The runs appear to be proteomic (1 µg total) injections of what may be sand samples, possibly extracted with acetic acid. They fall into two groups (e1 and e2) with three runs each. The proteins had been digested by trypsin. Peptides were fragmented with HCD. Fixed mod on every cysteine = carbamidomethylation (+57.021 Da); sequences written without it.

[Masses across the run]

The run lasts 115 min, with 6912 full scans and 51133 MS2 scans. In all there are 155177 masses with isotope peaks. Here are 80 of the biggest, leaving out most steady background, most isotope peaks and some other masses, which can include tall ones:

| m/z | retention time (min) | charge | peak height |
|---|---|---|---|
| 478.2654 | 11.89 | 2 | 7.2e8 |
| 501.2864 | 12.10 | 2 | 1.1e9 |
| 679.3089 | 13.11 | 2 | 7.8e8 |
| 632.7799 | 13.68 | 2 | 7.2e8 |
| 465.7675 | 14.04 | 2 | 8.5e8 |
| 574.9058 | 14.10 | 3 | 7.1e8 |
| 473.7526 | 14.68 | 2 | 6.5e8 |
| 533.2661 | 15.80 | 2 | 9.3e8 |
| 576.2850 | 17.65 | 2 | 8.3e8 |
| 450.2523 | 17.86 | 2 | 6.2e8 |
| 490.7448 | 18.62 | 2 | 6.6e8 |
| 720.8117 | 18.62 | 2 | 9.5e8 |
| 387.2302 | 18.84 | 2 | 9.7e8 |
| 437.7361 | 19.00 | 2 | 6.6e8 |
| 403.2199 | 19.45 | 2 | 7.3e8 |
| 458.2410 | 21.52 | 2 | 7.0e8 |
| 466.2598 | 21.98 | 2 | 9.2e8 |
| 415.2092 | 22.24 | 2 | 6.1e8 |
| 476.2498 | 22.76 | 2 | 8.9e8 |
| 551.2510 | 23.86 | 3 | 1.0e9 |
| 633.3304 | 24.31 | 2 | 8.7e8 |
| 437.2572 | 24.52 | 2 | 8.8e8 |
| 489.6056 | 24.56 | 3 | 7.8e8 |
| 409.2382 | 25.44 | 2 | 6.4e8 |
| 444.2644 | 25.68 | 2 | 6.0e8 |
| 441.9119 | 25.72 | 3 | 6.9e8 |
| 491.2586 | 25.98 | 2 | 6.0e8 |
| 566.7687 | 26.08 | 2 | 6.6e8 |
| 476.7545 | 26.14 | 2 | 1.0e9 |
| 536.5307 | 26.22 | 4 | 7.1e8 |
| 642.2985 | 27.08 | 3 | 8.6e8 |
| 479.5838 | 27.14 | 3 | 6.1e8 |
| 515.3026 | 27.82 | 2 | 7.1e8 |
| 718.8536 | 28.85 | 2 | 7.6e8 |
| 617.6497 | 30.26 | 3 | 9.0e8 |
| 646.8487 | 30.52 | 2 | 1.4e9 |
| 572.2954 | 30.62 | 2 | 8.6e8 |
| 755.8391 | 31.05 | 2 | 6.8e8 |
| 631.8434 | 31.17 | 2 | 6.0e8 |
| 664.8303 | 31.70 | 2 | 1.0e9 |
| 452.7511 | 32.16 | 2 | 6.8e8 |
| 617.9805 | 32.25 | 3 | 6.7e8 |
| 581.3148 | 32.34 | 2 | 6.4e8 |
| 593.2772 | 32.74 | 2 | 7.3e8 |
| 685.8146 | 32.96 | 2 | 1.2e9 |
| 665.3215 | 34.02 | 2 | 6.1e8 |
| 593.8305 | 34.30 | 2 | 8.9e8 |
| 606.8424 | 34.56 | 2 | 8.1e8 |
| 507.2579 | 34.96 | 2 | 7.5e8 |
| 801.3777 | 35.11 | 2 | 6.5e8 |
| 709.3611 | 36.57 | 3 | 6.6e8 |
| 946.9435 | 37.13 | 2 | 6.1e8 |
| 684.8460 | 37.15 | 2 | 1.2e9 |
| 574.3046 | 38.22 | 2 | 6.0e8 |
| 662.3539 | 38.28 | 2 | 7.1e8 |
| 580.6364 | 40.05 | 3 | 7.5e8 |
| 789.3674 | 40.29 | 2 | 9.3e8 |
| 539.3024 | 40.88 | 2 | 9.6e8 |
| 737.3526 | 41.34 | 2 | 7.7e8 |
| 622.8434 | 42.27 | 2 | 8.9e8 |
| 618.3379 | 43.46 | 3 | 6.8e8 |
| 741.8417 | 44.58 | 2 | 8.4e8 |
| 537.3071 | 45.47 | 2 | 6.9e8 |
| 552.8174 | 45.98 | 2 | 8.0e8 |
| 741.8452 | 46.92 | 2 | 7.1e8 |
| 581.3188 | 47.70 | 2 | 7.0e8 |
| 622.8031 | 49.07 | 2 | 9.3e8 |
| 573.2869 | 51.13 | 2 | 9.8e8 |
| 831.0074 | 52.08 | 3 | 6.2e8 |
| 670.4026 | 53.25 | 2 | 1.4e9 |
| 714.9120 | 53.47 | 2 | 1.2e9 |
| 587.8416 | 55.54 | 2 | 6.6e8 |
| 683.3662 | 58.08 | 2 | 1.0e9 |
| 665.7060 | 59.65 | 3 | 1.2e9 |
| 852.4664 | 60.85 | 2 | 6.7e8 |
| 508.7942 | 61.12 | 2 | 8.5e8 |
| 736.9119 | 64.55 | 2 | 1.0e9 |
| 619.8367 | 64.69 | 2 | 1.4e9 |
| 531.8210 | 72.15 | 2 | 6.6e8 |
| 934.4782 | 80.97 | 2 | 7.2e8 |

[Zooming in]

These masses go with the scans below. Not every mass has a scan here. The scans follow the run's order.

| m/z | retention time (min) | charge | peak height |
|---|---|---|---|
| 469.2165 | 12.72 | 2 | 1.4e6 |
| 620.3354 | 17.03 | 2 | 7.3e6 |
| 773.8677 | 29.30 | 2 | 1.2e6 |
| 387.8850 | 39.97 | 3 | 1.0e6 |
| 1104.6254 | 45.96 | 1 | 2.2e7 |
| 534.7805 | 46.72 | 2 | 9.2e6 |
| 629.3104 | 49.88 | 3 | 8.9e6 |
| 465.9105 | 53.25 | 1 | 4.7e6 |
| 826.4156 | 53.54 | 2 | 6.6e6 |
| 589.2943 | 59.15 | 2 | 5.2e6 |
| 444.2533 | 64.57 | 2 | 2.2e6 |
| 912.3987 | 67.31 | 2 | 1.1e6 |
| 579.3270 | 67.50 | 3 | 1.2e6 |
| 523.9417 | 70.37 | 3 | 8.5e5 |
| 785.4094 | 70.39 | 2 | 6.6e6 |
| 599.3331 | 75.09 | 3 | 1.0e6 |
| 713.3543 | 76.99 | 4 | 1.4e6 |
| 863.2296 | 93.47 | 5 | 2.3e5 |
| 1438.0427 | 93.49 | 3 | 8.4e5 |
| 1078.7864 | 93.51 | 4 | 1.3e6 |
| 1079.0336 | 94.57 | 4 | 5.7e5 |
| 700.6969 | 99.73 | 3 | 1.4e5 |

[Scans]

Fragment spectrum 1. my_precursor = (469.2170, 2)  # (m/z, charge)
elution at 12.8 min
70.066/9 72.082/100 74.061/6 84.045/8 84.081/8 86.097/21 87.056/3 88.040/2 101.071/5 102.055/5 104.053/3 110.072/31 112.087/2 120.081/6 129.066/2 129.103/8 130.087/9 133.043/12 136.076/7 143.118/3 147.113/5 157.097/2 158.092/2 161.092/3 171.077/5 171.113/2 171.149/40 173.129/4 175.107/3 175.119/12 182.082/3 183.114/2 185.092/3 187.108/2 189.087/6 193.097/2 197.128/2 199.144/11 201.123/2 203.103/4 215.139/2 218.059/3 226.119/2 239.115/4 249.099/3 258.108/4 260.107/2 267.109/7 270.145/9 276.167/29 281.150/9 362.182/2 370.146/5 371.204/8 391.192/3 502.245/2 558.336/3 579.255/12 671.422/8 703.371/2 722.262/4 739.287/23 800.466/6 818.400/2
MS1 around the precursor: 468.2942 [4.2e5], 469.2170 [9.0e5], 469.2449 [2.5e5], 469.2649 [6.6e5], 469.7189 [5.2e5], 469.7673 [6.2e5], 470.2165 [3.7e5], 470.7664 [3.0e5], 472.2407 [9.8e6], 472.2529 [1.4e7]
Marked peaks: 175.119: y1 +R, 276.167: y2 +T, 391.192: y3 +D, 579.255: y5 +GM, 739.287: y6 +C, 370.146: y6 2+, 199.144: b2 +VV, 158.092: y1-NH3, 722.262: y6-NH3, 171.149: a2, 218.059: int CG, 260.107: int VC, 72.082: Imm-V, 74.061: Imm-T, 88.040: Imm-D, 104.053: Imm-M, 112.087: Imm-R-NH3, 133.043: Imm-C(cam)
Suggested sequence: VVCGMDTR
How sure: 99%

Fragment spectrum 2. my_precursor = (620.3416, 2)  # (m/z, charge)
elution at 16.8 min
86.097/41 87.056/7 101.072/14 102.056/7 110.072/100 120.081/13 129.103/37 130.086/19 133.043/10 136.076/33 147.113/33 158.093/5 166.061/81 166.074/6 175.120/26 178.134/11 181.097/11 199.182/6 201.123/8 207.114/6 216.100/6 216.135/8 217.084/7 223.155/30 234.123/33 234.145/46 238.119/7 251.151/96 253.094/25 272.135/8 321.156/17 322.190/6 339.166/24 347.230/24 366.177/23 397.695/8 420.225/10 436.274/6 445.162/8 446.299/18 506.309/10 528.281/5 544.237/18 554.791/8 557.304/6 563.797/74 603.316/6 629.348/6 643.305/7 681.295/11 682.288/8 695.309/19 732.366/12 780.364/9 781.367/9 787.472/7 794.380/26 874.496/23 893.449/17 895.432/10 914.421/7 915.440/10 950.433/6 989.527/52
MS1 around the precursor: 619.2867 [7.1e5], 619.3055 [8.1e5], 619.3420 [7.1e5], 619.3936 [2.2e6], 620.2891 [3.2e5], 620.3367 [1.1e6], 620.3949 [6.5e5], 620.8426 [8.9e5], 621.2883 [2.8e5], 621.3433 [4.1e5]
Marked peaks: 147.113: y1 +K, 234.145: y2 +S, 347.230: y3 +L, 446.299: y4 +V, 787.472: y8, 874.496: y9 +S, 989.527: y10 +D, 563.797: y11 2+ +H, 251.151: b2 +IH, 366.177: b3 +D, 695.309: b7, 794.380: b8 +V, 397.695: b8 2+, 893.449: b9 +V, 129.103: y1-H2O, 130.086: y1-NH3, 216.135: y2-H2O, 554.791: y11-H2O 2+, 223.155: a2, 201.123: int LS, 216.100: int SGA, 253.094: int HD, 86.097: Imm-L/I, 87.056: Imm-N, 110.072: Imm-H
Suggested sequence: IHDSGANVVLSK
How sure: 99%

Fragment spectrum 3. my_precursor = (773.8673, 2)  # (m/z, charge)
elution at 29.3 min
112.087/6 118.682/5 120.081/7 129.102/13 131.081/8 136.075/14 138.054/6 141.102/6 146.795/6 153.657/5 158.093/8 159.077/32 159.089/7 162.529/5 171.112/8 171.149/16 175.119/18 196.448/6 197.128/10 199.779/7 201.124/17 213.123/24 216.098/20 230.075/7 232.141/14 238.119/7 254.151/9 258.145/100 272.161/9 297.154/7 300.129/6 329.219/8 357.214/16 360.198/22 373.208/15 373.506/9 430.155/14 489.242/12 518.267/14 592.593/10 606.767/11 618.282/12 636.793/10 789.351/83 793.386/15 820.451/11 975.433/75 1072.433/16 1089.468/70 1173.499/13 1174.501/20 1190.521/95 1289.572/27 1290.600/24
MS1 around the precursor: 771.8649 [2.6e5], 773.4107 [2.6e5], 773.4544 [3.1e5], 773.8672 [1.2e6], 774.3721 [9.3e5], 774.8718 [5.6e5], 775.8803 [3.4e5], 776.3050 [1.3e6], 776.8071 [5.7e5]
Marked peaks: 175.119: y1 +R, 232.141: y2 +G, 360.198: y3 +Q, 489.242: y4 +E, 618.282: y5 +E, 789.351: y7 +GN, 975.433: y8 +W, 1089.468: y9 +N, 1190.521: y10 +T, 1289.572: y11 +V, 159.077: b2 +SA, 258.145: b3 +V, 357.214: b4 +V, 158.093: y1-NH3, 1072.433: y9-NH3, 1173.499: y10-NH3, 636.793: y11-NH3 2+, 131.081: a2, 329.219: a4, 171.112: int AV, 201.124: int VT, 216.098: int TN, 430.155: int GNEE, 112.087: Imm-R-NH3, 159.089: Imm-W
Suggested sequence: SAVVTNWGNEEQGR
How sure: 99%

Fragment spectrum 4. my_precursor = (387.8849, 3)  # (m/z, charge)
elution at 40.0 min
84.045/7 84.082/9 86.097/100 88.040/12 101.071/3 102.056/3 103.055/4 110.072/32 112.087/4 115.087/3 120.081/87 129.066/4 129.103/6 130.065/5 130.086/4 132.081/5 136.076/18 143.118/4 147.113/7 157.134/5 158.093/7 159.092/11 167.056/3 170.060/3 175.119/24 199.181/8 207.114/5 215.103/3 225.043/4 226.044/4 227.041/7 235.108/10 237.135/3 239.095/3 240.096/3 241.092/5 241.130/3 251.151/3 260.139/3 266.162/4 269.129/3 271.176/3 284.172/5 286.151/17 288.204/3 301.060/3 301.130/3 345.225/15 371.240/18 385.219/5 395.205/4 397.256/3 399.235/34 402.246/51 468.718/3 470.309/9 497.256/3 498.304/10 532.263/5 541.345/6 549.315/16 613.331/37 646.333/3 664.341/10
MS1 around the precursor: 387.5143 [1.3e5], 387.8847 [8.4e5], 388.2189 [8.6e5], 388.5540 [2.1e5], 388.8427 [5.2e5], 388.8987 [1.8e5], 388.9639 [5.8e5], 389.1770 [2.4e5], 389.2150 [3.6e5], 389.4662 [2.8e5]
Marked peaks: 175.119: y1 +R, 288.204: y2 +L, 345.225: y3 +G, 402.246: y4 +G, 549.315: y5 +F, 664.341: y6 +D, 286.151: b2 +RE, 399.235: b3 +I, 498.304: b4 +V, 613.331: b5 +D, 158.093: y1-NH3, 271.176: y2-NH3, 385.219: y4-NH3, 646.333: y6-H2O, 371.240: a3, 470.309: a4, 215.103: int VD, 84.045: Imm-E-H2O, 86.097: Imm-L/I, 88.040: Imm-D, 102.056: Imm-E, 112.087: Imm-R-NH3, 120.081: Imm-F
Suggested sequence: REIVDFGGLR
How sure: 99%

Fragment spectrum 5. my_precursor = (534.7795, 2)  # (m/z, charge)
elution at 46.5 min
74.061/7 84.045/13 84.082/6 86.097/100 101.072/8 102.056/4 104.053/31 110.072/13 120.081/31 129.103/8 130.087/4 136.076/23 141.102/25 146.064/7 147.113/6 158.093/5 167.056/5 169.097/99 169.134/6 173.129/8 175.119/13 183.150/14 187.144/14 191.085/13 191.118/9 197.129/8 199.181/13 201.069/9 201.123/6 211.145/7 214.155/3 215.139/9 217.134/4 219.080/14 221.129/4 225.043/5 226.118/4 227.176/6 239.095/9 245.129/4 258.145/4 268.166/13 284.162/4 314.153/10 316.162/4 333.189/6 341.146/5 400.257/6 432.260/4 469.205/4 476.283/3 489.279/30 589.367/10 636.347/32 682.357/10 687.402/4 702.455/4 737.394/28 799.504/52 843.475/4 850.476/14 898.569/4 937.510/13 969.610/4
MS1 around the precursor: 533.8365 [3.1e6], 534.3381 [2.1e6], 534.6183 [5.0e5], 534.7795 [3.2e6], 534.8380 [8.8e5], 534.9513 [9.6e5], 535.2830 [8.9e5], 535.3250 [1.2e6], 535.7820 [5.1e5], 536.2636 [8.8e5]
Marked peaks: 175.119: y1 +R, 333.189: y3 +TG, 432.260: y4 +V, 489.279: y5 +G, 636.347: y6 +F, 737.394: y7 +T, 850.476: y8 +L, 937.510: y9 +S, 219.080: b2 +MS, 158.093: y1-NH3, 316.162: y3-NH3, 201.069: b2-H2O, 314.153: b3-H2O, 191.085: a2, 173.129: int SL-CO, 187.144: int LT-CO, 197.129: int LT-H2O, 201.123: int SL, 215.139: int LT, 258.145: int GVT, 74.061: Imm-T, 86.097: Imm-L/I, 104.053: Imm-M, 120.081: Imm-F
Suggested sequence: MSLTFGVTGR
How sure: 99%

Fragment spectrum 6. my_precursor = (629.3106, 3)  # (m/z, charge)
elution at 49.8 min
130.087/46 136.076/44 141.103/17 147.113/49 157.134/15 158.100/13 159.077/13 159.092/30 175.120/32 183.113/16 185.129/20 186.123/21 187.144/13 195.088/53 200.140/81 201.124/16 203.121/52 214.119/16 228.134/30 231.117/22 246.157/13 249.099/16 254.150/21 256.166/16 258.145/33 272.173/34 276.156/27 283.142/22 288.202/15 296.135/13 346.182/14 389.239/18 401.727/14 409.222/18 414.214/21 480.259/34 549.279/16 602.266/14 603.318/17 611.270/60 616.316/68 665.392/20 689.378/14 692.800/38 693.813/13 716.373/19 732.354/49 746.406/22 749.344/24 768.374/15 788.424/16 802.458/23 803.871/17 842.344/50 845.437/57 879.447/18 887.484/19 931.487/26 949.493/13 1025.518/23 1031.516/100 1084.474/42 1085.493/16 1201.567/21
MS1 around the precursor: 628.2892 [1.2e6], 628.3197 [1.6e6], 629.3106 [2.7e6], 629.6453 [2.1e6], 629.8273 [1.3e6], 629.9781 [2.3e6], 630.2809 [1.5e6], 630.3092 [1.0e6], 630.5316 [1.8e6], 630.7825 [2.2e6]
Marked peaks: 147.113: y1 +K, 276.156: y2 +E, 389.239: y3 +L, 665.392: y5 +YL, 802.458: y6 +H, 401.727: y6 2+, 931.487: y7 +E, 195.088: b2 +HG, 296.135: b3 +T, 409.222: b4 +L, 480.259: b5 +A, 842.344: b8 +SCD, 1084.474: b10 +IE, 611.270: b11 2+ +H, 692.800: b12 2+ +Y, 749.344: b13 2+ +L, 130.087: y1-NH3, 258.145: y2-H2O, 549.279: b6-H2O, 602.266: b11-H2O 2+, 414.214: int HYL, 136.076: Imm-Y
Suggested sequence: HGTLASCDIEHYLLEK
How sure: 99%

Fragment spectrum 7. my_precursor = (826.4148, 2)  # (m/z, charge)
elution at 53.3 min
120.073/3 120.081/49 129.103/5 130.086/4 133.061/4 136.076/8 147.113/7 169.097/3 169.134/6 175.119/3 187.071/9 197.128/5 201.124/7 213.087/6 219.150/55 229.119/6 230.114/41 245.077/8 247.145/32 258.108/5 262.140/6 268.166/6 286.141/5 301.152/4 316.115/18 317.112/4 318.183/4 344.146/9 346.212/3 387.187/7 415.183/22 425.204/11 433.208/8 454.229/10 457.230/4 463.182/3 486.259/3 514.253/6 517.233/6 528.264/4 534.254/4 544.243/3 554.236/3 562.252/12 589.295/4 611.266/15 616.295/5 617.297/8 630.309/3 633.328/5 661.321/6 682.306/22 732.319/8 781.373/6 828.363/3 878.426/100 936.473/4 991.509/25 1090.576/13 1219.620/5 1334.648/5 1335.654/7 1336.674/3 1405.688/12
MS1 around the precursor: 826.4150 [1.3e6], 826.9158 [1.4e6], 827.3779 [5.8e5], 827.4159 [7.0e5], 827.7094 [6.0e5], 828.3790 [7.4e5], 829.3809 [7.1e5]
Marked peaks: 147.113: y1 +K, 262.140: y2 +D, 425.204: y3 +Y, 611.266: y5 +GE, 682.306: y6 +A, 781.373: y7 +V, 878.426: y8 +P, 991.509: y9 +I, 1090.576: y10 +V, 1219.620: y11 +E, 1334.648: y12 +D, 1405.688: y13 +A, 247.145: b2 +FV, 318.183: b3 +A, 433.208: b4 +D, 562.252: b5 +E, 661.321: b6 +V, 129.103: y1-H2O, 130.086: y1-NH3, 544.243: b5-H2O, 219.150: a2, 534.254: a5, 633.328: a6, 169.134: int PV-CO, 187.071: int AD, 197.128: int PV, 201.124: int EV-CO, 229.119: int EV, 245.077: int DE, 258.108: int AGE, 268.166: int PVA, 286.141: int VAD, 316.115: int ADE, 344.146: int DEV, 415.183: int VADE, 454.229: int PVAGE, 457.230: int DEVI, 617.297: int PVAGEY, 120.081: Imm-F, 136.076: Imm-Y, 1335.654: y12 isotope
Suggested sequence: FVADEVIPVAGEYDK
How sure: 99%

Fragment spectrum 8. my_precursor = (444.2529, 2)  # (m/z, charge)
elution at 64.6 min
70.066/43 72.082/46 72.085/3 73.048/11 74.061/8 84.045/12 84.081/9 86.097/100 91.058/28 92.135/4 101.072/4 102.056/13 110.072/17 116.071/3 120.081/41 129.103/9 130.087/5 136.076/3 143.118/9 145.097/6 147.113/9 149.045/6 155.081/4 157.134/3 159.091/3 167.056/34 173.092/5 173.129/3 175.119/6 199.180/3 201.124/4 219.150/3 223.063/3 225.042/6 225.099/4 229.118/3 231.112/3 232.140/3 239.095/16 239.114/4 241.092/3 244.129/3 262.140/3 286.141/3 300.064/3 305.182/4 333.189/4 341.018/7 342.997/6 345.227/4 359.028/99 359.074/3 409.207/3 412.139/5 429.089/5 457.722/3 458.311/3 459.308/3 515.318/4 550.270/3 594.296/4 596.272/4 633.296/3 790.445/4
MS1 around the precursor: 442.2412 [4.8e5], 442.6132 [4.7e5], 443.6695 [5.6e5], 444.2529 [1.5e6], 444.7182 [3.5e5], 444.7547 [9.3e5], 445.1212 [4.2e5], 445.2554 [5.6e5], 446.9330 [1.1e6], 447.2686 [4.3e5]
Marked peaks: 175.119: y1 +R, 345.227: y3 +GL, 458.311: y4 +L, 201.124: b2 +SL, 173.129: a2, 86.097: Imm-L/I
Suggested sequence: SLNDLGLR
How sure: 25%
Other contenders: anything else [75%]

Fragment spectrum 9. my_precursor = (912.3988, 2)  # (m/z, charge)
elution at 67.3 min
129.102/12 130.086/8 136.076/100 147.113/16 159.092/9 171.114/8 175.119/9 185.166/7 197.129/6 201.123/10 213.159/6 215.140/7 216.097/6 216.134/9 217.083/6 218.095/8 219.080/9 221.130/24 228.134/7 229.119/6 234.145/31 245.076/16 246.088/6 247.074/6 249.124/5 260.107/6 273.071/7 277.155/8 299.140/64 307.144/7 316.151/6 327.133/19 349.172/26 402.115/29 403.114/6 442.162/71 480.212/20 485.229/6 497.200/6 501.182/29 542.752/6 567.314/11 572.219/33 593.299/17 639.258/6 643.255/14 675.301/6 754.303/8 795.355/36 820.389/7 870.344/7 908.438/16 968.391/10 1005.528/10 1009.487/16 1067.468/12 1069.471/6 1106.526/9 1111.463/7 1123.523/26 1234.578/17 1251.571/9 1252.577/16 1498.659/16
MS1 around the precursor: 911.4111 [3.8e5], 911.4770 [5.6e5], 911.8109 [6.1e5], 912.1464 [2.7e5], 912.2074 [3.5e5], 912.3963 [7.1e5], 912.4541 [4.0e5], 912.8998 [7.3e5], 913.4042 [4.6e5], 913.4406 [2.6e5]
Marked peaks: 147.113: y1 +K, 234.145: y2 +S, 349.172: y3 +D, 480.212: y4 +M, 593.299: y5 +I, 795.355: y7 +SD, 908.438: y8 +I, 1009.487: y9 +T, 1123.523: y10 +N, 327.133: b2 +YY, 442.162: b3 +D, 129.102: y1-H2O, 130.086: y1-NH3, 216.134: y2-H2O, 299.140: a2, 197.129: int TI-H2O, 201.123: int IS, 215.140: int TI, 216.097: int NT, 219.080: int DM-CO, 229.119: int DI, 247.074: int DM, 260.107: int MQ, 316.151: int ISD, 136.076: Imm-Y
Suggested sequence: YYDMQNTISDIMDSK
How sure: 99%

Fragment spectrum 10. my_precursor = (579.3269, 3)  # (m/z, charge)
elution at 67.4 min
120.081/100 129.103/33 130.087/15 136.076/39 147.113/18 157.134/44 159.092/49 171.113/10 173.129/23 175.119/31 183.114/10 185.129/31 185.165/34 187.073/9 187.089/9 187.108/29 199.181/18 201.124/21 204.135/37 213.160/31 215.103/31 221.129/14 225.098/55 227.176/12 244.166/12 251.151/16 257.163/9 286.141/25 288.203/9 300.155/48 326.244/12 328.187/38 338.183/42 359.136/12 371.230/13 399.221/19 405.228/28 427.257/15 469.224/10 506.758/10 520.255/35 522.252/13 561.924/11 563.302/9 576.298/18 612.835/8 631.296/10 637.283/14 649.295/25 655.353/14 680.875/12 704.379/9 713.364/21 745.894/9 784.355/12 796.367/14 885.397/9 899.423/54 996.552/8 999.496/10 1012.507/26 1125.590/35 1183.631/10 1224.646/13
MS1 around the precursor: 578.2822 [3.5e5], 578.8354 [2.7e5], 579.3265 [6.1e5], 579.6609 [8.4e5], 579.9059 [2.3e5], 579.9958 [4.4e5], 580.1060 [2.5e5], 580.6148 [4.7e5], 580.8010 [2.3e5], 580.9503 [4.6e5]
Marked peaks: 147.113: y1 +K, 204.135: y2 +G, 576.298: y6, 713.364: y7 +H, 899.423: y9 +GE, 1012.507: y10 +L, 506.758: y10 2+, 1125.590: y11 +L, 563.302: y11 2+, 1224.646: y12 +V, 612.835: y12 2+, 185.129: b2 +LA, 300.155: b3 +D, 399.221: b4 +V, 129.103: y1-H2O, 130.087: y1-NH3, 187.108: y2-NH3, 157.134: a2, 371.230: a4, 286.141: int ADV, 326.244: int LVL, 328.187: int DVL, 427.257: int DVLV
Suggested sequence: LADVLVLLGEHGISDGK
How sure: 99%

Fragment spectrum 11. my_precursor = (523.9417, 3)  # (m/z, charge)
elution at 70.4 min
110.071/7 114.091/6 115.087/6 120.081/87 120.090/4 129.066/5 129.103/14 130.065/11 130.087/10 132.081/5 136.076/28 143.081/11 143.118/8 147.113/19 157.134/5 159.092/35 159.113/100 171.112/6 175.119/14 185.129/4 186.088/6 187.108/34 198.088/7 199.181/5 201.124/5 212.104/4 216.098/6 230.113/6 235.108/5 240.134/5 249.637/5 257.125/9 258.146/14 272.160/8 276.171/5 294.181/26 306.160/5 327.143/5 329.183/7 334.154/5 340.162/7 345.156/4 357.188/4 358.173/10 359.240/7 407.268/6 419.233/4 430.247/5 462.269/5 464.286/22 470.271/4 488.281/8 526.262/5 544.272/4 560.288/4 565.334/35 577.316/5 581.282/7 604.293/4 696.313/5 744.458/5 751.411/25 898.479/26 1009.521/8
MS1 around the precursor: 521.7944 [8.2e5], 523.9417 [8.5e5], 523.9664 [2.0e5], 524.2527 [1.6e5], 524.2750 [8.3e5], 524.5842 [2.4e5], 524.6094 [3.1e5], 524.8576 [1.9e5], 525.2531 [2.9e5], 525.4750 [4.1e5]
Marked peaks: 147.113: y1 +K, 294.181: y2 +F, 407.268: y3 +L, 464.286: y4 +G, 565.334: y5 +T, 751.411: y6 +W, 898.479: y7 +F, 187.108: b2 +SV, 258.146: b3 +A, 329.183: b4 +A, 544.272: b6 +NT, 129.103: y1-H2O, 130.087: y1-NH3, 276.171: y2-H2O, 1009.521: y8-NH3, 240.134: b3-H2O, 526.262: b6-H2O, 159.113: a2, 115.087: int AA-CO, 143.081: int AA, 143.118: int VA-CO, 171.112: int VA, 186.088: int AN, 198.088: int NT-H2O, 212.104: int TQ-H2O, 216.098: int NT, 230.113: int TQ, 257.125: int AAN, 272.160: int TGL, 306.160: int FW-CO, 327.143: int WTG-H2O, 334.154: int FW, 345.156: int WTG, 358.173: int AANT, 120.081: Imm-F, 159.092: Imm-W
Suggested sequence: SVAANTQFWTGLFK
How sure: 99%

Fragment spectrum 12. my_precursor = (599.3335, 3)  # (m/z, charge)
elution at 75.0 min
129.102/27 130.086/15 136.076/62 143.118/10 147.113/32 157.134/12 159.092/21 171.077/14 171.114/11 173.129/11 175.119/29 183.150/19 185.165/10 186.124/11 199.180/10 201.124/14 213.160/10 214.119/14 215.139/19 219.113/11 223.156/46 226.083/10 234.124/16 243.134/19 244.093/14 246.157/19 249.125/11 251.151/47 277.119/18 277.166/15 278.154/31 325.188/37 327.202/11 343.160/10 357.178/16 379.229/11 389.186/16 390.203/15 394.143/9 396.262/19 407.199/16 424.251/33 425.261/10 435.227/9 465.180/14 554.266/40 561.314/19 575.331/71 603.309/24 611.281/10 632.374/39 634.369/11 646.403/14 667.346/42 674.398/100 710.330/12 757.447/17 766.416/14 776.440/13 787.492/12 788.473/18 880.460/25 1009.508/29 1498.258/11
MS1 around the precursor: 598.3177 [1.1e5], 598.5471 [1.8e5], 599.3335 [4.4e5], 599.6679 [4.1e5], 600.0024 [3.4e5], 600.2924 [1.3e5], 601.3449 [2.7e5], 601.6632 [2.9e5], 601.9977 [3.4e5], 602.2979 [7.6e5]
Marked peaks: 147.113: y1 +K, 278.154: y2 +M, 407.199: y3 +E, 554.266: y4 +F, 667.346: y5 +I, 766.416: y6 +V, 880.460: y7 +N, 1009.508: y8 +E, 251.151: b2 +HI, 575.331: b6, 674.398: b7 +V, 787.492: b8 +L, 129.102: y1-H2O, 130.086: y1-NH3, 389.186: y3-H2O, 223.156: a2, 646.403: a7, 214.119: int GGV, 325.188: int PIGG, 327.202: int NVI, 343.160: int ENV, 357.178: int LEN, 390.203: int IFE
Suggested sequence: HIPIGGVLENVIFEMK
How sure: 99%

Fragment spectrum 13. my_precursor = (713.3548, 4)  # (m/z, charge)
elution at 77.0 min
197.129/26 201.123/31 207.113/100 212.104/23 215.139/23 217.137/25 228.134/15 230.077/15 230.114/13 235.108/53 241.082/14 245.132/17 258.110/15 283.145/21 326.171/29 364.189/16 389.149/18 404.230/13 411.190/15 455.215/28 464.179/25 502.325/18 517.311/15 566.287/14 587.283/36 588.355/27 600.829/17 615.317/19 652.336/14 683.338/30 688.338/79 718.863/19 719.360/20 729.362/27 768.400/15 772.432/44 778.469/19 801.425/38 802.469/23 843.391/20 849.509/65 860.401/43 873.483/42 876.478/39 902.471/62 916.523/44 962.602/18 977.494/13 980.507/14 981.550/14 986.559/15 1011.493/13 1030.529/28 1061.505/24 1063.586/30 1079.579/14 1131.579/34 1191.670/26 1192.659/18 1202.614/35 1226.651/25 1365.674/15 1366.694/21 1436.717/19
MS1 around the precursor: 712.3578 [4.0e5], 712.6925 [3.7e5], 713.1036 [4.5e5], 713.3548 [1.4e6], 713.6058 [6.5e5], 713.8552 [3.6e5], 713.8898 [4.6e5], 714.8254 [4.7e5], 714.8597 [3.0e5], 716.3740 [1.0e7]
Marked peaks: 207.113: y3 2+ +THR, 587.283: y5 +SS, 688.338: y6 +T, 230.114: y6 3+, 801.425: y7 +I, 902.471: y8 +T, 1030.529: y9 +Q, 1131.579: y10 +T, 566.287: y10 2+, 1202.614: y11 +A, 1365.674: y12 +Y, 683.338: y12 2+, 1436.717: y13 +A, 718.863: y13 2+, 768.400: y14 2+ +V, 245.132: b2 +IM, 615.317: b5 +EQL, 729.362: b6 +N, 860.401: b7 +M, 217.137: a2, 326.171: int PVE, 389.149: int MEQ, 455.215: int PVEE, 719.360: y13 2+ isotope
Suggested sequence: IMEQLNMPVEEVAYATQTITSSTHR with an M+1 precursor
How sure: 99%

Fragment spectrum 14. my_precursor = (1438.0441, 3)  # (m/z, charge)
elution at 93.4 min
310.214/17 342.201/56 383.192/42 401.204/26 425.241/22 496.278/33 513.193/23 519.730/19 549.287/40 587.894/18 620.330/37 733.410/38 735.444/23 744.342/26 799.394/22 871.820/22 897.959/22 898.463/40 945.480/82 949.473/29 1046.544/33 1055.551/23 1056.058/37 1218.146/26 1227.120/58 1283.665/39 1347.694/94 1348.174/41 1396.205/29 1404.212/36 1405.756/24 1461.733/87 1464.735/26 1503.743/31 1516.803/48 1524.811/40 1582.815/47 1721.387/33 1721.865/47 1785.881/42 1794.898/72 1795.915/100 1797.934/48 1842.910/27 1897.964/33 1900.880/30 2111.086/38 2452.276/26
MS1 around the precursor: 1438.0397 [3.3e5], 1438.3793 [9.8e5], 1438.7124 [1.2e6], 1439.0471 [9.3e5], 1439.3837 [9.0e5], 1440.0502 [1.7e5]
Marked peaks: 549.287: y5, 620.330: y6 +A, 733.410: y7 +L, 945.480: y9 +PD, 1046.544: y10 +T, 1347.694: y13 +GPF, 1461.733: y14 +N, 1794.898: y17 +PHV, 897.959: y17 2+, 1055.551: y20 2+ +TLT, 2452.276: y23 +NLD, 1404.212: y26 2+ +IEI, 1524.811: y28 2+ +QI, 342.201: b3 +DLL, 744.342: b7, 425.241: b4-H2O, 496.278: b5-H2O, 1842.910: b17-H2O, 401.204: int LTAD, 898.463: y17 2+ isotope, 1056.058: y20 2+ isotope, 1795.915: y17 isotope
Suggested sequence: DLLTADDGANYDQIIEINLDTLTPHVNGPFTPDLASSIDK
How sure: 90%

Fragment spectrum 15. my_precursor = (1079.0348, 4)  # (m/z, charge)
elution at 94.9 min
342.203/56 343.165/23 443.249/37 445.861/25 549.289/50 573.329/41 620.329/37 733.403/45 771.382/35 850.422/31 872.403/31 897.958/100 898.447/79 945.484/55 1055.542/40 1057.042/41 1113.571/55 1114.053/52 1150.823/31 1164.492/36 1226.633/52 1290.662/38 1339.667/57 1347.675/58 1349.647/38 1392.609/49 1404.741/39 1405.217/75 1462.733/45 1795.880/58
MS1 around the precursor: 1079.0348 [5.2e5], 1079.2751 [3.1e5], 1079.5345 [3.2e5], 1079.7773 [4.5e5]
Relative to scan 14, the neutral mass is about 1.00 Da heavier. Shared peaks include that scan's b3, y5, y6, y7, y9 and y13. Shifted by that mass, divided by the ion's charge: scan 14's y14 to 1462.733, y17 to 1795.880, y17 2+ to 898.447, y26 2+ to 1404.741.
Marked peaks: 549.289: y5, 620.329: y6 +A, 733.403: y7 +L, 945.484: y9 +PD, 1290.662: y12 +PFT, 1347.675: y13 +G, 1462.733: y14 +N(+0.98), 1795.880: y17 +PHV, 898.447: y17 2+, 1113.571: y21 2+, 1404.741: y26 2+, 1055.542: y29 3+ +DQI, 342.203: b3 +DLL, 443.249: b4 +T, 872.403: b9, 1392.609: b13, 1339.667: y25-NH3 2+, 343.165: int NLD
Suggested sequence: DLLTADDGANYDQIIEINLDTLTPHVN(+0.98)GPFTPDLASSIDK
How sure: 65%
Other contenders: DLLTADDGANYDQIIEINLDTLTPHVNGPFTPDLASSIDK with an M+1 precursor [10%]; anything else [25%]

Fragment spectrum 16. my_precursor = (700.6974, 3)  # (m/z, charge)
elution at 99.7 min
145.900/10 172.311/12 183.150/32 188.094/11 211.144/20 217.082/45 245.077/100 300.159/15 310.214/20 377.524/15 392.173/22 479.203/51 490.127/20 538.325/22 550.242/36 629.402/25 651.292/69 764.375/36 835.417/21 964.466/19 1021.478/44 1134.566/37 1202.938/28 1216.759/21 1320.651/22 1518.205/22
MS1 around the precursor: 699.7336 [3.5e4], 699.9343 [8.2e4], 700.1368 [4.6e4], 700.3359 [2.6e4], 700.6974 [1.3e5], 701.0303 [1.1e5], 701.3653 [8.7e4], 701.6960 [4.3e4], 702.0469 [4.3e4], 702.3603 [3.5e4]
Marked peaks: 392.173: y3 +GCR, 479.203: y4 +S, 550.242: y5 +A, 651.292: y6 +T, 764.375: y7 +L, 835.417: y8 +A, 964.466: y9 +E, 1021.478: y10 +G, 1134.566: y11 +L, 245.077: b2 +DE, 217.082: a2, 183.150: int IP-CO, 211.144: int IP, 300.159: int LDA, 310.214: int PLV, 538.325: int PLVLD
Suggested sequence: DEIPLVLDALGEALTASGCR
How sure: 99%

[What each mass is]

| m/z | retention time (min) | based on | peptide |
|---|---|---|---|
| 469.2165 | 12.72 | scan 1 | VVCGMDTR |
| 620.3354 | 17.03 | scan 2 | IHDSGANVVLSK |
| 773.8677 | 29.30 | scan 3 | SAVVTNWGNEEQGR |
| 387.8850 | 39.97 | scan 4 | REIVDFGGLR |
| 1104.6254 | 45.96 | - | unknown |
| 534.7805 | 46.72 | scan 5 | MSLTFGVTGR |
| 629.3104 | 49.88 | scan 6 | HGTLASCDIEHYLLEK |
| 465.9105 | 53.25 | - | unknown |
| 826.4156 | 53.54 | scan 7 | FVADEVIPVAGEYDK |
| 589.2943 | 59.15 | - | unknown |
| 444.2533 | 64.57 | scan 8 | SLNDLGLR (only a guess) |
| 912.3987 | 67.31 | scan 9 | YYDMQNTISDIMDSK |
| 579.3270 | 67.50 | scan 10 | LADVLVLLGEHGISDGK |
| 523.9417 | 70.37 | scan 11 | SVAANTQFWTGLFK |
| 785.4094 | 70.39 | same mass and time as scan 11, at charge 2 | SVAANTQFWTGLFK |
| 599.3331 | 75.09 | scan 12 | HIPIGGVLENVIFEMK |
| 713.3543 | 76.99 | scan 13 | IMEQLNMPVEEVAYATQTITSSTHR with an M+1 precursor |
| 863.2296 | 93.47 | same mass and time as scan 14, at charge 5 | DLLTADDGANYDQIIEINLDTLTPHVNGPFTPDLASSIDK |
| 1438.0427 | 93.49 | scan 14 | DLLTADDGANYDQIIEINLDTLTPHVNGPFTPDLASSIDK |
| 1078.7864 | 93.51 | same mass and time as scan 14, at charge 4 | DLLTADDGANYDQIIEINLDTLTPHVNGPFTPDLASSIDK |
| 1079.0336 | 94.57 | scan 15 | DLLTADDGANYDQIIEINLDTLTPHVN(+0.98)GPFTPDLASSIDK (uncertain) |
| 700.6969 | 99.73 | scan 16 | DEIPLVLDALGEALTASGCR |